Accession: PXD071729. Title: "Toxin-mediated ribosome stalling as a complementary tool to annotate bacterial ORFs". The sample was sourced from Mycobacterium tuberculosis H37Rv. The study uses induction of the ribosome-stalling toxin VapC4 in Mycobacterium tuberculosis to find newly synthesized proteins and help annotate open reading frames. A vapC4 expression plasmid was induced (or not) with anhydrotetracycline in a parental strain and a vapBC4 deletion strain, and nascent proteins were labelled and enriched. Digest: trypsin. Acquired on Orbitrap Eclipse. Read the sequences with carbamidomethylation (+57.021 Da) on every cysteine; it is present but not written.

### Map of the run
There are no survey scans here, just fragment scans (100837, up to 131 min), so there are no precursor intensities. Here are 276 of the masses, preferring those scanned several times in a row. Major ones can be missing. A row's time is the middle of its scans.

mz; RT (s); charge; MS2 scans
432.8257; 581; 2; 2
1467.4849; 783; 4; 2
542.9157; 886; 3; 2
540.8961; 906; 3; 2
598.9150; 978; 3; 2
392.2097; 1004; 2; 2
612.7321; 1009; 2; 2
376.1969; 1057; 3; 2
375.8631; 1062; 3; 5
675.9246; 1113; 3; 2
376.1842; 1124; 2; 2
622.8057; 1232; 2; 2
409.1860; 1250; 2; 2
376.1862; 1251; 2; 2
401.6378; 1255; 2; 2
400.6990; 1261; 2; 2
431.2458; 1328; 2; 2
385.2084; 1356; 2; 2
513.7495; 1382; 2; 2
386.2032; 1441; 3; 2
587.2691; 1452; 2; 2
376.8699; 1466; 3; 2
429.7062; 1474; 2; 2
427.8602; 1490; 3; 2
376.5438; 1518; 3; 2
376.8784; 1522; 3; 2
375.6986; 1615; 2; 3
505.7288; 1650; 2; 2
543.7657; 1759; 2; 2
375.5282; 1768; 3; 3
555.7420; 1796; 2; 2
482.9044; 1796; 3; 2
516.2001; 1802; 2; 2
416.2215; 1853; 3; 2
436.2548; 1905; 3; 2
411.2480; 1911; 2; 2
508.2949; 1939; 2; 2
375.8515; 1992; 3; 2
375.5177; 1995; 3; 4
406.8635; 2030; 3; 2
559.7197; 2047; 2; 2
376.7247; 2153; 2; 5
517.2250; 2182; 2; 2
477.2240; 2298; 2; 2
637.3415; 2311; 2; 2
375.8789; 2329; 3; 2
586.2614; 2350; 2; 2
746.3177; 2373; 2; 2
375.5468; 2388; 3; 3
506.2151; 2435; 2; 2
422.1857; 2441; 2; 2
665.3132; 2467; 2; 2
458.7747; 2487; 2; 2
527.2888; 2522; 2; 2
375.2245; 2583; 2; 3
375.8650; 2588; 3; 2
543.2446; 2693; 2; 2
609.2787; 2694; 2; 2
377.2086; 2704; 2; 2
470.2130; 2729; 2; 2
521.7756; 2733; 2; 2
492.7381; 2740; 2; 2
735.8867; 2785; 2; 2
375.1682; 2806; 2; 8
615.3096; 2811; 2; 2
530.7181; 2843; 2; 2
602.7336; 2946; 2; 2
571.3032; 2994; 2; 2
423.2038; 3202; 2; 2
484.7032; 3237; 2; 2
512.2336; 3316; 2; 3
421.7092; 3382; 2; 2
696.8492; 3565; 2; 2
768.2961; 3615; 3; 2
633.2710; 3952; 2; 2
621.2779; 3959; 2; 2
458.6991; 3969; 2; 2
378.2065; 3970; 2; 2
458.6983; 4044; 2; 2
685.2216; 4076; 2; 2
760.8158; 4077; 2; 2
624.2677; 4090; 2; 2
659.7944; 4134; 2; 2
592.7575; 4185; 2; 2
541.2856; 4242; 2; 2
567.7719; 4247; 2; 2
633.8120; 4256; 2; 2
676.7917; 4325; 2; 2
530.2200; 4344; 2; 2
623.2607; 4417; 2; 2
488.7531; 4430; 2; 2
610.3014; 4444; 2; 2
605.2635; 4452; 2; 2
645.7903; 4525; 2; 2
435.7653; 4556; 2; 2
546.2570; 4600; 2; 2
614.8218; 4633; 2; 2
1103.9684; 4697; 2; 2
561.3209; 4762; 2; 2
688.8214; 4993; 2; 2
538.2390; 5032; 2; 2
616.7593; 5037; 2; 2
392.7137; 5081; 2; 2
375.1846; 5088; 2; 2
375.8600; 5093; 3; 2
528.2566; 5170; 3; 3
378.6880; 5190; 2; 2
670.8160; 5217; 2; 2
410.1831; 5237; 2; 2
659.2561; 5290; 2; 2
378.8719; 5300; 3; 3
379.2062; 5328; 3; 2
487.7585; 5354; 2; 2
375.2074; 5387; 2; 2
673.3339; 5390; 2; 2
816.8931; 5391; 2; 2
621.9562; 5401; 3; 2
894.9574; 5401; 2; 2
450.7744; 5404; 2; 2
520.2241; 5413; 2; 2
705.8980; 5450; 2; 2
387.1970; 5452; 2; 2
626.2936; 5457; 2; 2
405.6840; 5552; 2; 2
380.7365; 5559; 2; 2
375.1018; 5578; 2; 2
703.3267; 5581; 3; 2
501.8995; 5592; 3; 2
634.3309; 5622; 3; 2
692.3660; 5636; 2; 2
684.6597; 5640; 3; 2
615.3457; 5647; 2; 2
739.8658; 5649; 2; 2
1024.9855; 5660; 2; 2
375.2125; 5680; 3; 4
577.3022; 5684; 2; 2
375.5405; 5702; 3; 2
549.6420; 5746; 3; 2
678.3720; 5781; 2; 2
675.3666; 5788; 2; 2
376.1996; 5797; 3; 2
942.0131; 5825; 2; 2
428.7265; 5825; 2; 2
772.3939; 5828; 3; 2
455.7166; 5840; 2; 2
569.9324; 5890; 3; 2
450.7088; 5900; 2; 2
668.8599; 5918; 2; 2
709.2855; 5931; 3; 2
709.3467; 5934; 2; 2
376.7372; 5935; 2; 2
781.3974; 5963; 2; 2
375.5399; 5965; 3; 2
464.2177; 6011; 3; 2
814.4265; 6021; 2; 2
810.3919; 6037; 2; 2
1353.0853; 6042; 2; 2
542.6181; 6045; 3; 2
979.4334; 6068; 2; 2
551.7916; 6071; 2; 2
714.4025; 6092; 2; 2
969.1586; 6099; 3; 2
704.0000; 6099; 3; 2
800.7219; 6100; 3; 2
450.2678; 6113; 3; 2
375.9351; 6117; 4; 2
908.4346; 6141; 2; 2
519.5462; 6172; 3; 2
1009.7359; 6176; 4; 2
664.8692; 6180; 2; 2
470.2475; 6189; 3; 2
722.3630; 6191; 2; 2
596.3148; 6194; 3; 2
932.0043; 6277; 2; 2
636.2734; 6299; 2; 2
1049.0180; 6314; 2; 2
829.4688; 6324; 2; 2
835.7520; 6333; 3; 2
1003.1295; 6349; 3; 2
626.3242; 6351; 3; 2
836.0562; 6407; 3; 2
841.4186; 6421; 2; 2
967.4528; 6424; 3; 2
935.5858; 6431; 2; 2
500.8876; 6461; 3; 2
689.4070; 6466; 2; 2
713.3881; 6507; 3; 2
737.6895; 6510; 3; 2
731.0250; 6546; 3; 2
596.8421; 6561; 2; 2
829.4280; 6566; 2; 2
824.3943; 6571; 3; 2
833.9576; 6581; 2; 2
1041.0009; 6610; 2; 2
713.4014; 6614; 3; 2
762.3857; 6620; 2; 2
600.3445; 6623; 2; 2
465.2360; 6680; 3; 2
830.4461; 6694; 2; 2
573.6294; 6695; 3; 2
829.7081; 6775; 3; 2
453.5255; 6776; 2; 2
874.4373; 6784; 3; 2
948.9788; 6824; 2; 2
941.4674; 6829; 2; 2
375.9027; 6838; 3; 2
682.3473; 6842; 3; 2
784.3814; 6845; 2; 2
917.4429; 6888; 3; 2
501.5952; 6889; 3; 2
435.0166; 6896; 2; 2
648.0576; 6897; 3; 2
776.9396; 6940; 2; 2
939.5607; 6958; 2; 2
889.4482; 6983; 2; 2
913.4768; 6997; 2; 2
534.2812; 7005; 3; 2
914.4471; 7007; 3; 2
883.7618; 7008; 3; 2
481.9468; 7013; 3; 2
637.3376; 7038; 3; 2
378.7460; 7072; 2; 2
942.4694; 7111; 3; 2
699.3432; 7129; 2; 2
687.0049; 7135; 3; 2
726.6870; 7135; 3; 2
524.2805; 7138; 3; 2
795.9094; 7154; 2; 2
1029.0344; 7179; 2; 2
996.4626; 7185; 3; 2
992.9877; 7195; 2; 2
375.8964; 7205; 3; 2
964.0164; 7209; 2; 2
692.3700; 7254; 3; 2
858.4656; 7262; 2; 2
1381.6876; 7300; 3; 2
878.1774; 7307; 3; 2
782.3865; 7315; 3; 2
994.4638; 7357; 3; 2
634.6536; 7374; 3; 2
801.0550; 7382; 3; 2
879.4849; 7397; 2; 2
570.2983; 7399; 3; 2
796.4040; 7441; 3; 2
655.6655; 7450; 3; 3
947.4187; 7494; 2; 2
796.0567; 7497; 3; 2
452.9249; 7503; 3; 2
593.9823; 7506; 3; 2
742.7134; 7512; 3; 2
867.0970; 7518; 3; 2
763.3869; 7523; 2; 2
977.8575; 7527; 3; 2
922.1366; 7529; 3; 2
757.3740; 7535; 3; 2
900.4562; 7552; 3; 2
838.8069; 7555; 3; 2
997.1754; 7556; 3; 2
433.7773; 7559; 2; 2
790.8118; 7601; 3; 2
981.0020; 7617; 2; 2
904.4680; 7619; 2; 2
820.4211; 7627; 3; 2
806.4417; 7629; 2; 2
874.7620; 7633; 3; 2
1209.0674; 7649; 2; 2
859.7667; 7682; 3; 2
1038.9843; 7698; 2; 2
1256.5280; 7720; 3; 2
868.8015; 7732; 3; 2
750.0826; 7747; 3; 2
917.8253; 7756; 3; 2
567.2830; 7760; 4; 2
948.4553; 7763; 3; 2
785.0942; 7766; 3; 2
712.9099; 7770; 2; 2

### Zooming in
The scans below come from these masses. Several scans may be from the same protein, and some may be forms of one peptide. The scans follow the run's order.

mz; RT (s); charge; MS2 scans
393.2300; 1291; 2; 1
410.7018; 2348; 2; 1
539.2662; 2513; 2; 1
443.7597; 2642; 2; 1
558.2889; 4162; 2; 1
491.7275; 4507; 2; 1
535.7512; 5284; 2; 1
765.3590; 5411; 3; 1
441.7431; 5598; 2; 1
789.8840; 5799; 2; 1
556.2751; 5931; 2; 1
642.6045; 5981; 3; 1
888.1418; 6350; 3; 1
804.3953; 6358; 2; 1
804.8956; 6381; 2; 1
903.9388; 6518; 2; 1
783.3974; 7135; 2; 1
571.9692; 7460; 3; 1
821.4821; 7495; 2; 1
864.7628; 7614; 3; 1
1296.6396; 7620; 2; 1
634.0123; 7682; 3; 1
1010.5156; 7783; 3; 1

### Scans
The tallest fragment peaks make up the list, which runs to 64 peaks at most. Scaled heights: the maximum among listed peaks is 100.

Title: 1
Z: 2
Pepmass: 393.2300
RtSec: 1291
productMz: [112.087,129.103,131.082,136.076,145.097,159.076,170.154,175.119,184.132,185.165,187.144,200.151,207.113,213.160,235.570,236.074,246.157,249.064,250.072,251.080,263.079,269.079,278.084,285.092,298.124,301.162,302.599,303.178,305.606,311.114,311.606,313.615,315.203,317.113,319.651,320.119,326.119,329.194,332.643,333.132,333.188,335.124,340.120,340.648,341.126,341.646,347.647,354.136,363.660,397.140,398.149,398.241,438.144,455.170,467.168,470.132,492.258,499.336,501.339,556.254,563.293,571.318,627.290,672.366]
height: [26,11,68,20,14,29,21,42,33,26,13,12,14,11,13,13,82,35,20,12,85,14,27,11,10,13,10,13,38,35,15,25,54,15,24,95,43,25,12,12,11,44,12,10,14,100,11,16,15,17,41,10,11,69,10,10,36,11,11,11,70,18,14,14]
Peak assignments:
315.20  y3 +PAK
571.32  y6 +AGQ
672.37  y7 +T
129.10  y1-H2O
187.14  a2
What it could be:
1. LTAGQPAK, probable
Protein: mannose-6-phosphate isomerase (manA, O05898)

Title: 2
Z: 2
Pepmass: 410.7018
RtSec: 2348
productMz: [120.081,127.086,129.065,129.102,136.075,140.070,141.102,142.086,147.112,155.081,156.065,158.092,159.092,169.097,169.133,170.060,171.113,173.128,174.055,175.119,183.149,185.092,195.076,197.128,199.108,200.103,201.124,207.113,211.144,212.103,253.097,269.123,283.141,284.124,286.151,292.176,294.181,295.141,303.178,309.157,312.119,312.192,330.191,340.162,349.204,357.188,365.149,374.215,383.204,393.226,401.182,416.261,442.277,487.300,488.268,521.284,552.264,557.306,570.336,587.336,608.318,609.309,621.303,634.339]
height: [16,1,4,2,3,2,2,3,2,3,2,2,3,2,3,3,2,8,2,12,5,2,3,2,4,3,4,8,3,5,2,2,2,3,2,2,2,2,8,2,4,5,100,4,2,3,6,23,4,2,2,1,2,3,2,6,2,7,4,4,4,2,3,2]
Peak assignments:
175.12  y1 +R
303.18  y2 +Q
374.22  y3 +A
521.28  y4 +F
608.32  y5 +S
158.09  y1-NH3
286.15  y2-NH3
357.19  y3-NH3
195.08  b2-H2O
185.09  a2
120.08  F immonium
What it could be:
1. [Gln->pyro-Glu]-QTSFAQR, secure
Protein: Succinate-semialdehyde dehydrogenase [NADP(+)] 1 (gabD1, P9WNX9)

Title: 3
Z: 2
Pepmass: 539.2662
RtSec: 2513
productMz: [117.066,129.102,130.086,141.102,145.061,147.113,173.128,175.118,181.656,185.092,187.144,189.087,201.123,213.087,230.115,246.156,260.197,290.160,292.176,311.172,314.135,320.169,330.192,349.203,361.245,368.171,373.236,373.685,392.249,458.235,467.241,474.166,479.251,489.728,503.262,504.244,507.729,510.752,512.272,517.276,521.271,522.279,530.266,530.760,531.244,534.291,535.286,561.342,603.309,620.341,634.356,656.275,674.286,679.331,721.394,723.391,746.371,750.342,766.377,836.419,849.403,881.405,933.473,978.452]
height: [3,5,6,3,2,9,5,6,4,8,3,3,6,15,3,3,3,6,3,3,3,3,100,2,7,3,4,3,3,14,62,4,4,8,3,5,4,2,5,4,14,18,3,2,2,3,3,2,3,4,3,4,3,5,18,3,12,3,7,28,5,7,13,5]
Peak assignments:
147.11  y1 +K
260.20  y2 +I
361.25  y3 +T
620.34  y5 +CV
721.39  y6 +T
836.42  y7 +D
933.47  y8 +P
467.24  y8 2+
510.75  y9 2+ +S
145.06  b2 +GS
129.10  y1-H2O
130.09  y1-NH3
458.24  y8-H2O 2+
117.07  a2
530.27  precursor-H2O 2+
314.14  int. PDT
474.17  int. PDTC
674.29  int. PDTCVT
What it could be:
1. GSPDTCVTIK, probable
Protein: Conserved protein (Rv1059, O53407)

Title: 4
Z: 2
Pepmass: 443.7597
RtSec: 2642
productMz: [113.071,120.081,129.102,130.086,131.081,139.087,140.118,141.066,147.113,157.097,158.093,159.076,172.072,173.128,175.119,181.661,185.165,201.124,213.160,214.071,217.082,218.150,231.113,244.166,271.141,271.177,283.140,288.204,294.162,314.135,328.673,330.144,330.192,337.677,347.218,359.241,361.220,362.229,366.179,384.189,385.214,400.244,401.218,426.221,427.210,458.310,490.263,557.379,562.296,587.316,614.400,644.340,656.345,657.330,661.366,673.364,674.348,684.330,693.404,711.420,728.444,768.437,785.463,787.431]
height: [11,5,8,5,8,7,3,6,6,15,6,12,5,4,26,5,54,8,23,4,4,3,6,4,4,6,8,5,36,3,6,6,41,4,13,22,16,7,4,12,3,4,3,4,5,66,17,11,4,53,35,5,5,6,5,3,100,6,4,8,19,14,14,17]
Peak assignments:
175.12  y1 +R
288.20  y2 +L
359.24  y3 +A
458.31  y4 +V
557.38  y5 +V
614.40  y6 +G
728.44  y7 +N
785.46  y8 +G
159.08  b2 +TG
330.14  b4 +NG
158.09  y1-NH3
271.18  y2-NH3
711.42  y7-NH3
768.44  y8-NH3
141.07  b2-H2O
131.08  a2
271.14  int. NGV
What it could be:
1. TGNGVVALR, secure
Protein: ESX-3 secretion-associated protein EspG3 (espG3, P9WJC7)
Looks chimeric with: VLSPESVR (2+), giving b2 213.16, y3 361.22, y4 490.26, y5 587.32, y6 674.35, y7 787.43

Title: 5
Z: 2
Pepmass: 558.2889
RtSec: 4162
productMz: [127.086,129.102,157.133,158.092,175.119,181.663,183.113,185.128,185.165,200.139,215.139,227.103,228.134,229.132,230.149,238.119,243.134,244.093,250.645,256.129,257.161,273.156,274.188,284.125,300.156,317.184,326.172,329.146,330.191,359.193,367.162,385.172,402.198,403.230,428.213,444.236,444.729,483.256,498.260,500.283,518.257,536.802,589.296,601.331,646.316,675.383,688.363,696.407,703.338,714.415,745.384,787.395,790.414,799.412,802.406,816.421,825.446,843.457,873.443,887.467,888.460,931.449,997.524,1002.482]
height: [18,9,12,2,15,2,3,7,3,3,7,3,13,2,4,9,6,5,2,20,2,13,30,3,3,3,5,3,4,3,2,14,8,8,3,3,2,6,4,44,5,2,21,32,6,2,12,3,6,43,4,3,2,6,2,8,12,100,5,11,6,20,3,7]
Peak assignments:
175.12  y1 +R
274.19  y2 +V
403.23  y3 +E
518.26  y4 +D
589.30  y5 +A
688.36  y6 +V
816.42  y7 +Q
931.45  y8 +D
1002.48  y9 +A
185.13  b2 +LA
300.16  b3 +D
428.21  b4 +Q
158.09  y1-NH3
257.16  y2-NH3
157.13  a2
What it could be:
1. LADQVADEVR, secure
Protein: Soj family protein (MT4037, Q7D4L7)

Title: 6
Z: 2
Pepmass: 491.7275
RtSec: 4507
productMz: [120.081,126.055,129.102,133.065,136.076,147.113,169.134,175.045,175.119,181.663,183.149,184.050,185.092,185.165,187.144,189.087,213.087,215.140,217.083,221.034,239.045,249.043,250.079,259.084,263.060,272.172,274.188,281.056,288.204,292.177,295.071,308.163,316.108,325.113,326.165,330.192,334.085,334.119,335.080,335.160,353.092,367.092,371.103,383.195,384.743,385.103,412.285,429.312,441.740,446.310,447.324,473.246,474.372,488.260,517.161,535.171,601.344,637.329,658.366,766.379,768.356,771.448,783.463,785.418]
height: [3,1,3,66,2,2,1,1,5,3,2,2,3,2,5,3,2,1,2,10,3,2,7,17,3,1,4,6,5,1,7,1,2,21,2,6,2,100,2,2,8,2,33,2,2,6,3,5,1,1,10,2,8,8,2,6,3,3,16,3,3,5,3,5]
Peak assignments:
175.12  y1 +R
288.20  y2 +L
637.33  y5 +FSD
766.38  y6 +E
217.08  b2 +SE
189.09  a2
120.08  F immonium
What it could be:
1. SEEFSDLR, probable
Protein: Conserved protein (Rv1059, O53407)
Looks chimeric with: DPLGIGAANR (2+), giving b2 213.09, b4 383.20, y5 488.26, y6 601.34, y7 658.37, y8 771.45

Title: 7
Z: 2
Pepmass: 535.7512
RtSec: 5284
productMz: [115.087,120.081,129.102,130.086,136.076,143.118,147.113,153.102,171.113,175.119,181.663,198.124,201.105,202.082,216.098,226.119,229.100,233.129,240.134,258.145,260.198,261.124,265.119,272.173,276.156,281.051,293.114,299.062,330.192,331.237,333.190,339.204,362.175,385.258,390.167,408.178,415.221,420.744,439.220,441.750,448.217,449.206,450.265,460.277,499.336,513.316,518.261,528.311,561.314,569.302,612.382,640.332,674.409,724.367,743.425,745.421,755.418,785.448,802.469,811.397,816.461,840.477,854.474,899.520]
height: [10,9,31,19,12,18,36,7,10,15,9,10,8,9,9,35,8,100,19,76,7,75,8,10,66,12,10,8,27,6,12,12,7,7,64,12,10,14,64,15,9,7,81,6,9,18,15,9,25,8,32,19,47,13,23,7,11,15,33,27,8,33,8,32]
Peak assignments:
175.12  y1 +R
333.19  y3 +AS
448.22  y4 +D
724.37  y6 +YL
811.40  y7 +S
136.08  Y immonium
What it could be:
1. GAMSYLDASR, probable
Protein: Soj family protein (MT4037, Q7D4L7)
Looks chimeric with: VAPQLTEAIK (2+), giving y1 147.11, b2 171.11, y2 260.20, y3 331.24, y4 460.28, y6 674.41, y7 802.47, y8 899.52

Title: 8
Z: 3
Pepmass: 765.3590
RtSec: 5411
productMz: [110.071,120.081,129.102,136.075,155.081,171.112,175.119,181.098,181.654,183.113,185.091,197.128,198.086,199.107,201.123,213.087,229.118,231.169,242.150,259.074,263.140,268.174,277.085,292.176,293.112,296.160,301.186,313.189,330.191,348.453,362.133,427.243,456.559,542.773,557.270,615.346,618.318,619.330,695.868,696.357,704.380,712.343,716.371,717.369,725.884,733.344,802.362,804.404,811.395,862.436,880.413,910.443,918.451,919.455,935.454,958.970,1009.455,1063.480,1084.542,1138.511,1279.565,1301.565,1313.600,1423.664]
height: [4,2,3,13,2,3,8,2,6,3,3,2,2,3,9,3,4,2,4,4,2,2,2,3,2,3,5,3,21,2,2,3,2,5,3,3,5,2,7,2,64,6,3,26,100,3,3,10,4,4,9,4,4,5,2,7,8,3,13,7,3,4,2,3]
Peak assignments:
175.12  y1 +R
804.40  y7
918.45  y8 +N
1423.66  y13
712.34  y13 2+
811.40  y15 2+ +PT
910.44  y17 2+ +PT
958.97  y18 2+ +P
277.09  b2 +EM[Oxidation]
213.09  b2-CH4SO
259.07  b2-H2O
110.07  H immonium
What it could be:
1. EM[Oxidation]TPPTPTPEAAHNPTMNVSR, probable
Protein: Soj family protein (MT4037, Q7D4L7)
Looks chimeric with: EVYEEFDNESLR (2+), giving b2 229.12, y5 618.32, y6 733.34, y7 880.41, y8 1009.46, y9 1138.51, y10 1301.57

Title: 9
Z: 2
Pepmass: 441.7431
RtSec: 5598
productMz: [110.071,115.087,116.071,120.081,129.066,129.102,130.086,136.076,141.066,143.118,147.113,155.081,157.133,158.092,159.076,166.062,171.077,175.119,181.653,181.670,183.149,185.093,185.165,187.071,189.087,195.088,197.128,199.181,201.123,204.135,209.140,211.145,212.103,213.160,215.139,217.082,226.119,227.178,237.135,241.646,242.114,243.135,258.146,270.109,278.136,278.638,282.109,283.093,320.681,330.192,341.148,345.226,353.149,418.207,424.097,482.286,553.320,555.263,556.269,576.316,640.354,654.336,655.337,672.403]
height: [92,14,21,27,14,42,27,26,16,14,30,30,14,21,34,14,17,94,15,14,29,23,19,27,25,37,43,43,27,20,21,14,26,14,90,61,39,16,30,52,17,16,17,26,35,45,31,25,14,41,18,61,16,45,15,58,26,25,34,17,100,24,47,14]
Peak assignments:
175.12  y1 +R
345.23  y3 +GI
482.29  y4 +H
241.65  y4 2+
553.32  y5 +A
640.35  y6 +S
320.68  y6 2+
243.14  b2 +EL
158.09  y1-NH3
215.14  a2
110.07  H immonium
What it could be:
1. ELSAHGIR, secure
Protein: Succinate-semialdehyde dehydrogenase [NADP(+)] 1 (gabD1, P9WNX9)

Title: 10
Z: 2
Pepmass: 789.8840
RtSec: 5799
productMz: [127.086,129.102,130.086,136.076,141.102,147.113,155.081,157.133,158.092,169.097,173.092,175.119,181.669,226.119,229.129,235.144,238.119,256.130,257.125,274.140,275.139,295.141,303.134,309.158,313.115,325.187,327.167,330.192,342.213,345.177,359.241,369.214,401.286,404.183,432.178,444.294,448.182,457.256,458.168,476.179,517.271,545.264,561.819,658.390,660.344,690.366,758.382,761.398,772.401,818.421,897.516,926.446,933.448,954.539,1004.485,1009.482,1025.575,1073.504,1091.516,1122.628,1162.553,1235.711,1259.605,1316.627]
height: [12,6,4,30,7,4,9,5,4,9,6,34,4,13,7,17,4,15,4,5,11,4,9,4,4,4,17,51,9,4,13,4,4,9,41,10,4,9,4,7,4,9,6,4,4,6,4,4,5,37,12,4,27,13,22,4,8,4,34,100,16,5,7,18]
Peak assignments:
175.12  y1 +R
401.29  y3 +LL
690.37  y5 +CE
761.40  y6 +A
818.42  y7 +G
933.45  y8 +D
1004.49  y9 +A
1091.52  y10 +S
1162.55  y11 +A
1259.61  y12 +P
1316.63  y13 +G
158.09  y1-NH3
1073.50  y10-H2O
235.14  a2
226.12  int. GPA
238.12  int. PAS-H2O
256.13  int. PAS
325.19  int. VGPA
327.17  int. PASA
136.08  Y immonium
What it could be:
1. YVGPASADGACELLR, secure
Protein: ESX-3 secretion-associated protein EspG3 (espG3, P9WJC7)
Looks chimeric with: TATALPAGPAAVDVVAR (2+), giving b2 173.09, b3 274.14, b4 345.18, y4 444.29, y6 658.39, y9 897.52, y10 954.54, y11 1025.58, y12 1122.63, y13 1235.71

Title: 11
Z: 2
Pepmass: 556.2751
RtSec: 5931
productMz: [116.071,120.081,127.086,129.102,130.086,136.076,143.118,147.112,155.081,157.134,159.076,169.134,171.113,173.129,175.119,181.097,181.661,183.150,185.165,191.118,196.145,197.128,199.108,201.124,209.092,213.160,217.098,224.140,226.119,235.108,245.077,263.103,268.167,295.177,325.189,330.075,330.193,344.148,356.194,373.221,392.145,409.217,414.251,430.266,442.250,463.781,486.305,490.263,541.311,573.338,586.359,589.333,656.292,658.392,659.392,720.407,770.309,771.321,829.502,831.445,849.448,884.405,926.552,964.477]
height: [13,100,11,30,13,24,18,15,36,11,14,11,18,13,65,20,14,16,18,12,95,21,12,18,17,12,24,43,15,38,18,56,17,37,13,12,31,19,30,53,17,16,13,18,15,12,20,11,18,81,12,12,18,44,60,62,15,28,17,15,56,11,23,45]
Peak assignments:
175.12  y1 +R
373.22  y3 +PT
486.31  y4 +L
573.34  y5 +S
720.41  y6 +F
849.45  y7 +E
964.48  y8 +D
263.10  b2 +FD
392.15  b3 +E
356.19  y3-NH3
831.45  y7-H2O
235.11  a2
120.08  F immonium
What it could be:
1. FDEFSLPTR, secure
Protein: ESX-3 secretion-associated protein EspG3 (espG3, P9WJC7)

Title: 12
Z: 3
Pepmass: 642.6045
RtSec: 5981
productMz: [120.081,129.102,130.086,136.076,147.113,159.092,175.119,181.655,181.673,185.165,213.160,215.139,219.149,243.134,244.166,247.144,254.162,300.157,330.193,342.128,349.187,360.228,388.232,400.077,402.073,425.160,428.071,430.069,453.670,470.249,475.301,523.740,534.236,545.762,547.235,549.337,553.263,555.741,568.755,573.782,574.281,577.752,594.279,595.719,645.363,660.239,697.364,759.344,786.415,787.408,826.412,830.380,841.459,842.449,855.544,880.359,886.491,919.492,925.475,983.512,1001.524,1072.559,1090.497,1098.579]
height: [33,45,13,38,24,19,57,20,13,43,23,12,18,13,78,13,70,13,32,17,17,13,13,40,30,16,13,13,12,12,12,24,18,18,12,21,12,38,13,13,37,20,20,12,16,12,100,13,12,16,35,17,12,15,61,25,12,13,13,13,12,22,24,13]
Peak assignments: none made
What it could be: no peptide assigned

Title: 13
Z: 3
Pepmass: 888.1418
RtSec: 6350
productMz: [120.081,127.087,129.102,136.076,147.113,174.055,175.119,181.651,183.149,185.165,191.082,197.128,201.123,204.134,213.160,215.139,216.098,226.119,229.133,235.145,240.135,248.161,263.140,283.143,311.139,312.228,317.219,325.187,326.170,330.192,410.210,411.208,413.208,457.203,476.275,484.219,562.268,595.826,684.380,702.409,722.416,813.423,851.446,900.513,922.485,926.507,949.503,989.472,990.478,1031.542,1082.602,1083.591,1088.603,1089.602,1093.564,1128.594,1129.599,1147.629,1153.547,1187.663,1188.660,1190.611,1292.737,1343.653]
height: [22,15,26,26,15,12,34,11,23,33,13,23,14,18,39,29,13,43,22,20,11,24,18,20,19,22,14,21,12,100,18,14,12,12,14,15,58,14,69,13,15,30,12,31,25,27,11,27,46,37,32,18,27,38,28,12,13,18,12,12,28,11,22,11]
Peak assignments:
175.12  y1 +R
684.38  y7
813.42  y8 +E
926.51  y9 +I
1082.60  y11 +GV
1292.74  y13 +PI
What it could be:
1. TSQEVAVATAPIDSPIGVIEPGQVAGR, uncertain
Protein: Conserved protein (Rv1059, O53407), if the peptide is right

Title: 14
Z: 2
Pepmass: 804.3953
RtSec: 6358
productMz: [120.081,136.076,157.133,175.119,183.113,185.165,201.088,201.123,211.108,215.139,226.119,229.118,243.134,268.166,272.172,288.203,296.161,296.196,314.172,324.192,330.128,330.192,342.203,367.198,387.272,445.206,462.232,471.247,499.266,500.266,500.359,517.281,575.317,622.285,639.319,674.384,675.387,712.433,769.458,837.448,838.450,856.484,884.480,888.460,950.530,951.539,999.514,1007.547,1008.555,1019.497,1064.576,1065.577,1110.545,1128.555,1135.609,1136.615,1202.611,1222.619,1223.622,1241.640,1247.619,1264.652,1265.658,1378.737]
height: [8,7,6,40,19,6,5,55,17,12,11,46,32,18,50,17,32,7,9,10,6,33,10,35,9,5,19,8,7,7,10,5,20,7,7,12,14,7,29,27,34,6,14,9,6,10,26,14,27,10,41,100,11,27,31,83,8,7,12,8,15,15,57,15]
Peak assignments:
175.12  y1 +R
288.20  y2 +L
387.27  y3 +V
888.46  y8
1019.50  y9 +M
1247.62  y11 +EV
120.08  F immonium
What it could be:
1. GFGVEVMANSDNVLR, probable
Protein: mannose-6-phosphate isomerase (manA, O05898)
Looks chimeric with: EVIEAGGLYVLGTER (2+), giving b2 229.12, b3 342.20, y4 462.23, b4 471.25, y5 575.32, y6 674.38, y7 837.45, y8 950.53, y10 1064.58, y11 1135.61, y12 1264.65

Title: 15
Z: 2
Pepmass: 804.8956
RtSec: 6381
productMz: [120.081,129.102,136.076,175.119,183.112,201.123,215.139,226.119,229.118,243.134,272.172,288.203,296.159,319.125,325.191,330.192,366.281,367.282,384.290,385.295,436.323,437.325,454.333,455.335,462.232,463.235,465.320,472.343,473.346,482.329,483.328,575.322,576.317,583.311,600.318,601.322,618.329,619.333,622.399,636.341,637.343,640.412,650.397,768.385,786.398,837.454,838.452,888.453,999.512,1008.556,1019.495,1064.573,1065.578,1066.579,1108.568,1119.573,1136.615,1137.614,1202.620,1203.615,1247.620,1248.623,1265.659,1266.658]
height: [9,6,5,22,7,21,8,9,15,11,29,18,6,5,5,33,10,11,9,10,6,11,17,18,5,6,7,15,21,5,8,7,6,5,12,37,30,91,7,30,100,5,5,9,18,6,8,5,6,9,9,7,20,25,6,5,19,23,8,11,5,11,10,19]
Peak assignments:
175.12  y1 +R
288.20  y2 +L
888.45  y8
1019.50  y9 +M
120.08  F immonium
What it could be:
1. GFGVEVMANSDNVLR with an M+1 precursor, favoured
Protein: mannose-6-phosphate isomerase (manA, O05898), if the peptide is right

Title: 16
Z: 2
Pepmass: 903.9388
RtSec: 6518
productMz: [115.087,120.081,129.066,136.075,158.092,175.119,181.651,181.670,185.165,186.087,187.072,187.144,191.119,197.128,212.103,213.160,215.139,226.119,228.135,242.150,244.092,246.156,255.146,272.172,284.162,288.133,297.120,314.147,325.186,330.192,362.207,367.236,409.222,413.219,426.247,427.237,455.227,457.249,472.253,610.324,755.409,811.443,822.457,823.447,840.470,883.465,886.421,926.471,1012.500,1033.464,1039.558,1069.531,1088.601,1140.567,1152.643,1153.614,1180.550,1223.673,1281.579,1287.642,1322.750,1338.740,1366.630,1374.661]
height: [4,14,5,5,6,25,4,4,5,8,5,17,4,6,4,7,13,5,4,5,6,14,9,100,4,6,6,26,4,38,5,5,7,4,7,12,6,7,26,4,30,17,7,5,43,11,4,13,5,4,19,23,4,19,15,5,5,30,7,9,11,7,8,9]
Peak assignments:
175.12  y1 +R
272.17  y2 +P
1033.46  y9
1281.58  y11 +TF
186.09  b2 +NA
314.15  b3 +Q
255.15  y2-NH3
297.12  b3-NH3
409.22  b4-H2O
610.32  b6-NH3
1287.64  b12-H2O
158.09  a2
120.08  F immonium
What it could be:
1. NAQLVTFTAMDIDDPR, secure
Protein: ESX-3 secretion-associated protein EspG3 (espG3, P9WJC7)
Looks chimeric with: GEGQLVAIIDTGVQPGPR (2+), giving b2 187.07, b3 244.09, y4 426.25, y8 811.44, y9 926.47, y10 1039.56, y11 1152.64, y12 1223.67, y13 1322.75

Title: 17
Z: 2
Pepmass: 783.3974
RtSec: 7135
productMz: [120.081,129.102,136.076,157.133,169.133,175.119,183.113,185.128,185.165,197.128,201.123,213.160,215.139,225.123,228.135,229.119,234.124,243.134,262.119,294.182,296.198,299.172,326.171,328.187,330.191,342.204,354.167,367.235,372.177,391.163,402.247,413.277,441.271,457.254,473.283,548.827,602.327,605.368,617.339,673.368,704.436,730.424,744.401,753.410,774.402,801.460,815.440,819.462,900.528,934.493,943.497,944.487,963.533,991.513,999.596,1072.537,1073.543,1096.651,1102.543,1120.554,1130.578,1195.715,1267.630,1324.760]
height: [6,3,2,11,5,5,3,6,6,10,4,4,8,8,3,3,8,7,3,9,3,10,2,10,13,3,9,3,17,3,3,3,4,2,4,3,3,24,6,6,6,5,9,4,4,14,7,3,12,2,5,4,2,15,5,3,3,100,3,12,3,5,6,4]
Peak assignments:
294.18  y2 +FK
605.37  y5 +PTI
704.44  y6 +V
819.46  y7 +D
934.49  y8 +D
991.51  y9 +G
1120.55  y10 +E
1267.63  y11 +F
185.13  b2 +AL
299.17  b3 +N
129.10  y1-H2O
1102.54  y10-H2O
157.13  a2
391.16  int. NFE
120.08  F immonium
What it could be:
1. ALNFEGDDVPTIFK, secure
Protein: Uncharacterized protein (Rv0311, O07238)
Looks chimeric with: ELEVPVVAISQLNR (2+), giving y1 175.12, b2 243.13, b3 372.18, y3 402.25, y5 617.34, y6 730.42, y7 801.46, y8 900.53, y9 999.60, y10 1096.65, y11 1195.72, y12 1324.76

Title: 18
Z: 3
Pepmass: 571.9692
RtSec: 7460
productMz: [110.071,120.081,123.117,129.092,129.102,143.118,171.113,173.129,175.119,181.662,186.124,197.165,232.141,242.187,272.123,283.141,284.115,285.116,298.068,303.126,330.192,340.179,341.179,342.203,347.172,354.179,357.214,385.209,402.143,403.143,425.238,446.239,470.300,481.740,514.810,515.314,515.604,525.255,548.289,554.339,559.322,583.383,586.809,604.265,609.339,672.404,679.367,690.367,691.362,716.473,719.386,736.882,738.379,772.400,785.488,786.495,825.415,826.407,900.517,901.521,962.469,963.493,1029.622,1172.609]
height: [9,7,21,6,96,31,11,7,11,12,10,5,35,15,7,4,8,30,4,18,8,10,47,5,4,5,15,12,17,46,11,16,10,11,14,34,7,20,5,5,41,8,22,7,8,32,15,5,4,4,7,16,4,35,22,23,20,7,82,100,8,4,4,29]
Peak assignments:
175.12  y1 +R
609.34  y5
738.38  y6 +E
825.42  y7 +S
962.47  y8 +H
481.74  y8 2+
1172.61  y10 +PL
586.81  y10 2+
679.37  y12 2+ +GK
736.88  y13 2+ +D
772.40  y14 2+ +A
548.29  y15 3+ +V
171.11  b2 +AV
143.12  a2
110.07  H immonium
What it could be:
1. AVADGKPLHSETGYLR, secure
Protein: Peroxynitrite isomerase 1 (Rv2717c, P9WFG7)
Looks chimeric with: IKDLLIVDGR (2+), giving y2 232.14, b2 242.19, y3 347.17, b3 357.21, y4 446.24, b4 470.30, y5 559.32, b5 583.38, y6 672.40, y7 785.49, y8 900.52

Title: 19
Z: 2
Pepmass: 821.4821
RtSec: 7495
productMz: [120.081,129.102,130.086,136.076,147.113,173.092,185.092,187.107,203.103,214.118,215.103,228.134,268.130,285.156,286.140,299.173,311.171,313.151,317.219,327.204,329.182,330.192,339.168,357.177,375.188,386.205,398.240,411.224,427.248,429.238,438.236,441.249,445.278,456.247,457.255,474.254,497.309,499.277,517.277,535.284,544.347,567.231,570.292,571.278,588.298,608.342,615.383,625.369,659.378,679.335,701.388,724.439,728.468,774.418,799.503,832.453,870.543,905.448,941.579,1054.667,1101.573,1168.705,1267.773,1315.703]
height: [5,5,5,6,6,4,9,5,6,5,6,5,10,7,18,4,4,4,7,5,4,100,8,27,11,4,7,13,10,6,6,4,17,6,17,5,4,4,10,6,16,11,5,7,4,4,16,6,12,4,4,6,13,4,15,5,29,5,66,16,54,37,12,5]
Peak assignments:
147.11  y1 +K
317.22  y3 +GL
445.28  y4 +Q
544.35  y5 +V
615.38  y6 +A
728.47  y7 +L
799.50  y8 +A
870.54  y9 +A
941.58  y10 +A
1054.67  y11 +I
1168.71  y12 +N
1267.77  y13 +V
203.10  b2 +TT
375.19  b4 +TA
474.25  b5 +V
588.30  b6 +N
701.39  b7 +I
129.10  y1-H2O
130.09  y1-NH3
185.09  b2-H2O
286.14  b3-H2O
357.18  b4-H2O
456.25  b5-H2O
570.29  b6-H2O
571.28  b6-NH3
173.09  int. TA
214.12  int. VN
228.13  int. NI
285.16  int. AVN
299.17  int. NIA
327.20  int. VNI
386.21  int. TAVN
398.24  int. AVNI
What it could be:
1. TTTAVNIAAALAVQGLK, secure
Protein: Soj family protein (MT4037, Q7D4L7)

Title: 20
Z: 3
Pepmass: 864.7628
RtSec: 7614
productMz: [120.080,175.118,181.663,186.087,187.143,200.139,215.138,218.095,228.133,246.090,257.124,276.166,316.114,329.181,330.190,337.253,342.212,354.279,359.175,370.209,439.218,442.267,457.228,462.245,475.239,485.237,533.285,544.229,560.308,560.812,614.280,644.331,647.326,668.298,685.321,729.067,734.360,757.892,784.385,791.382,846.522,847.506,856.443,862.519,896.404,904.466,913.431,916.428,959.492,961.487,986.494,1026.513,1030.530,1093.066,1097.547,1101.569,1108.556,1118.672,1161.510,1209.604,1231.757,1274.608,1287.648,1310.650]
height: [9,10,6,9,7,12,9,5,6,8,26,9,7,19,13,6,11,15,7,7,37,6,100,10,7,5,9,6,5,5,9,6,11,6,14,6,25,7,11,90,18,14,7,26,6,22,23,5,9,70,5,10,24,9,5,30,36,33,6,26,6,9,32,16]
Peak assignments:
175.12  y1 +R
276.17  y2 +T
462.25  y3 +W
533.29  y4 +A
647.33  y5 +N
734.36  y6 +S
791.38  y7 +G
904.47  y8 +L
961.49  y9 +G
1108.56  y10 +F
1209.60  y11 +T
1310.65  y12 +T
257.12  b3 +AAN
370.21  b4 +I
485.24  b5 +D
614.28  b6 +E
685.32  b7 +A
784.39  b8 +V
913.43  b9 +E
1026.51  b10 +I
1097.55  b11 +A
359.18  y6-NH3 2+
896.40  b9-NH3
342.21  a4
186.09  int. AN
200.14  int. NI-CO
228.13  int. NI
316.11  int. DEA
120.08  F immonium
What it could be:
1. AANIDEAVEIANATTFGLGSNAWTR, secure
Protein: Succinate-semialdehyde dehydrogenase [NADP(+)] 1 (gabD1, P9WNX9)

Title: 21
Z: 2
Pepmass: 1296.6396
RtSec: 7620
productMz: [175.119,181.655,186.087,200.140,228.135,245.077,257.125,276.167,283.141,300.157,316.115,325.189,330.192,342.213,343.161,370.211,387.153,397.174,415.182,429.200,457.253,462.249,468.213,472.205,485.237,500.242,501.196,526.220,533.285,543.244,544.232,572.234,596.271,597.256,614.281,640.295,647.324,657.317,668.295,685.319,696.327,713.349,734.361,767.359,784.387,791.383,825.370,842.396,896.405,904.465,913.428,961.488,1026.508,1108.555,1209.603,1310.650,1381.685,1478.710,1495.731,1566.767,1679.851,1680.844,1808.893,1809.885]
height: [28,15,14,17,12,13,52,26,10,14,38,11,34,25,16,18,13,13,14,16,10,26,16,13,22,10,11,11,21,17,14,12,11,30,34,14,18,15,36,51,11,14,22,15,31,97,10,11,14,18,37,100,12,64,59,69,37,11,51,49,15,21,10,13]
The same neutral mass as scan 20, in a different charge state and at about the same time. Recurring here: scan 20's y5, y6, y7, y8, y9, y10, y11 and y12.
Peak assignments:
175.12  y1 +R
276.17  y2 +T
462.25  y3 +W
533.29  y4 +A
647.32  y5 +N
734.36  y6 +S
791.38  y7 +G
904.47  y8 +L
961.49  y9 +G
1108.56  y10 +F
1209.60  y11 +T
1310.65  y12 +T
1381.69  y13 +A
1495.73  y14 +N
1566.77  y15 +A
1679.85  y16 +I
1808.89  y17 +E
257.13  b3 +AAN
370.21  b4 +I
485.24  b5 +D
614.28  b6 +E
685.32  b7 +A
784.39  b8 +V
913.43  b9 +E
1026.51  b10 +I
1478.71  y14-NH3
468.21  b5-NH3
596.27  b6-H2O
597.26  b6-NH3
668.30  b7-NH3
767.36  b8-NH3
896.41  b9-NH3
342.21  a4
657.32  a7
186.09  int. AN
200.14  int. NI-CO
228.14  int. NI
245.08  int. DE
300.16  int. EAV
316.12  int. DEA
343.16  int. NID
415.18  int. DEAV
429.20  int. IDEA
472.21  int. NIDE
1680.84  y16 13C
1809.89  y17 13C
What it could be:
1. AANIDEAVEIANATTFGLGSNAWTR, secure
Protein: Succinate-semialdehyde dehydrogenase [NADP(+)] 1 (gabD1, P9WNX9)

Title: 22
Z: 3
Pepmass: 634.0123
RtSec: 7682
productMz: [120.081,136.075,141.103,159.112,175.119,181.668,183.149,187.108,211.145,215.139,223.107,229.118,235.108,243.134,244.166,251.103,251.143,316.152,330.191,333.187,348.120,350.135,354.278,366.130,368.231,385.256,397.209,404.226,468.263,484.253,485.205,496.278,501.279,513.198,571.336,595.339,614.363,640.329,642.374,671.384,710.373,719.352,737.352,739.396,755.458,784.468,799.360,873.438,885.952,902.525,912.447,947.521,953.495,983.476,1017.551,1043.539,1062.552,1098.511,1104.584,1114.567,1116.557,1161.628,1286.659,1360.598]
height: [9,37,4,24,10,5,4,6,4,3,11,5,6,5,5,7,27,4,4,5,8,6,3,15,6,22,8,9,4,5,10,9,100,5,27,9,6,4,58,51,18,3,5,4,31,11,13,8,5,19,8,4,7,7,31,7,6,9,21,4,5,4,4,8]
Peak assignments:
175.12  y1 +R
333.19  y3 +SA
404.23  y4 +A
501.28  y5 +P
251.14  y5 2+
614.36  y6 +I
671.38  y7 +G
784.47  y8 +L
1062.55  y10 +DY
1161.63  y11 +V
640.33  b7
739.40  b8 +V
953.50  b10 +VD
1116.56  b11 +Y
1286.66  b13 +LG
484.25  y5-NH3
397.21  int. PLGE
496.28  int. PLGEV
136.08  Y immonium
What it could be:
1. SGVPLGEVVDYLGIPASAR, secure
Protein: ESX-3 secretion-associated protein EspG3 (espG3, P9WJC7)

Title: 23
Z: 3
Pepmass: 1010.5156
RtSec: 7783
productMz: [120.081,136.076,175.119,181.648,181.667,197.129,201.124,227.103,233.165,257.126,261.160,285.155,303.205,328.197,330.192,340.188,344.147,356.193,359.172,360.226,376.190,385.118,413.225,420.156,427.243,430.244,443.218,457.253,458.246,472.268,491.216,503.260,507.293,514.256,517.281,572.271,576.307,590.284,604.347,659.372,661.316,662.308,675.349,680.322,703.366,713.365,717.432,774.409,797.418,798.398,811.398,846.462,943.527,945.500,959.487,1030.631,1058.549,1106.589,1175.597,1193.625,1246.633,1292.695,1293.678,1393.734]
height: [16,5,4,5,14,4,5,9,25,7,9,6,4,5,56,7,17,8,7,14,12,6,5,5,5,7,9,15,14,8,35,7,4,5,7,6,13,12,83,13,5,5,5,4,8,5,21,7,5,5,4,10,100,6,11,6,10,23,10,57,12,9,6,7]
Peak assignments:
303.21  y3 +GVK
360.23  y4 +G
507.29  y5 +F
604.35  y6 +P
717.43  y7 +L
943.53  y9 +PE
472.27  y9 2+
1106.59  y10 +Y
1193.63  y11 +S
1292.70  y12 +V
1393.73  y13 +T
261.16  b2 +FI
376.19  b3 +D
491.22  b4 +D
703.37  b6 +IV
774.41  b7 +A
959.49  b9 +GQ
1058.55  b10 +V
1175.60  y11-H2O
233.17  a2
201.12  int. TV
227.10  int. PE
257.13  int. AGQ
285.16  int. GQV
340.19  int. PEL
344.15  int. IDD
356.19  int. VAGQ
359.17  int. PFGG
420.16  int. NGM[Oxidation]T
443.22  int. DDIV
120.08  F immonium
136.08  Y immonium
What it could be:
1. FIDDIVAGQVFINGM[Oxidation]TVSYPELPFGGVK, probable
Protein: Succinate-semialdehyde dehydrogenase [NADP(+)] 1 (gabD1, P9WNX9)

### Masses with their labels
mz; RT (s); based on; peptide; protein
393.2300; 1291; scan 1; LTAGQPAK; manA
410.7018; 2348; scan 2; [Gln->pyro-Glu]-QTSFAQR; gabD1
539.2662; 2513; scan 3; GSPDTCVTIK; Conserved protein (O53407)
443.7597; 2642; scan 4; TGNGVVALR; espG3
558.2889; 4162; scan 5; LADQVADEVR; Soj family protein (Q7D4L7)
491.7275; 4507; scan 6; SEEFSDLR; Conserved protein (O53407)
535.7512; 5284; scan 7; GAMSYLDASR; Soj family protein (Q7D4L7)
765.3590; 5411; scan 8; EM[Oxidation]TPPTPTPEAAHNPTMNVSR; Soj family protein (Q7D4L7)
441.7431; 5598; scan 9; ELSAHGIR; gabD1
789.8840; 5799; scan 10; YVGPASADGACELLR; espG3
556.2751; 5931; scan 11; FDEFSLPTR; espG3
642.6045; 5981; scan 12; unlabelled; -
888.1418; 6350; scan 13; TSQEVAVATAPIDSPIGVIEPGQVAGR (uncertain); Conserved protein (O53407), if the peptide is right
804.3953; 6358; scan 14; GFGVEVMANSDNVLR; manA
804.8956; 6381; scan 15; GFGVEVMANSDNVLR with an M+1 precursor (uncertain); manA, if the peptide is right
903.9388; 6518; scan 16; NAQLVTFTAMDIDDPR; espG3
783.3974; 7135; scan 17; ALNFEGDDVPTIFK; Uncharacterized protein (O07238)
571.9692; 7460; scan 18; AVADGKPLHSETGYLR; Rv2717c
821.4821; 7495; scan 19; TTTAVNIAAALAVQGLK; Soj family protein (Q7D4L7)
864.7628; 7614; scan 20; AANIDEAVEIANATTFGLGSNAWTR; gabD1
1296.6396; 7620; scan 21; AANIDEAVEIANATTFGLGSNAWTR; gabD1
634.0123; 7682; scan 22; SGVPLGEVVDYLGIPASAR; espG3
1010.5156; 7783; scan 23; FIDDIVAGQVFINGM[Oxidation]TVSYPELPFGGVK; gabD1

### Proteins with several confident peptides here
- Scans 1 and 14: 2 peptides of mannose-6-phosphate isomerase (manA, O05898). These scans cover residues 269-283 and 393-400 of its 408 residues. Scan 15 may belong here too.
- Scans 2, 9, 20, 21 and 23: 4 peptides of Succinate-semialdehyde dehydrogenase [NADP(+)] 1 (gabD1, P9WNX9). These scans cover residues 41-47, 373-397, 405-432 and 439-446 of its 457 residues.
- Scans 3 and 6: 2 peptides of Conserved protein (Rv1059, O53407). These scans cover residues 154-161 and 288-297 of its 354 residues. Scan 13 may belong here too.
- Scans 4, 10, 11, 16 and 22: 5 peptides of ESX-3 secretion-associated protein EspG3 (espG3, P9WJC7). These scans cover residues 88-102, 118-142, 160-168 and 179-197 of its 295 residues.
- Scans 5, 7, 8 and 19: 4 peptides of Soj family protein (MT4037, Q7D4L7). These scans cover residues 64-84, 133-149, 311-320 and 357-366 of its 381 residues.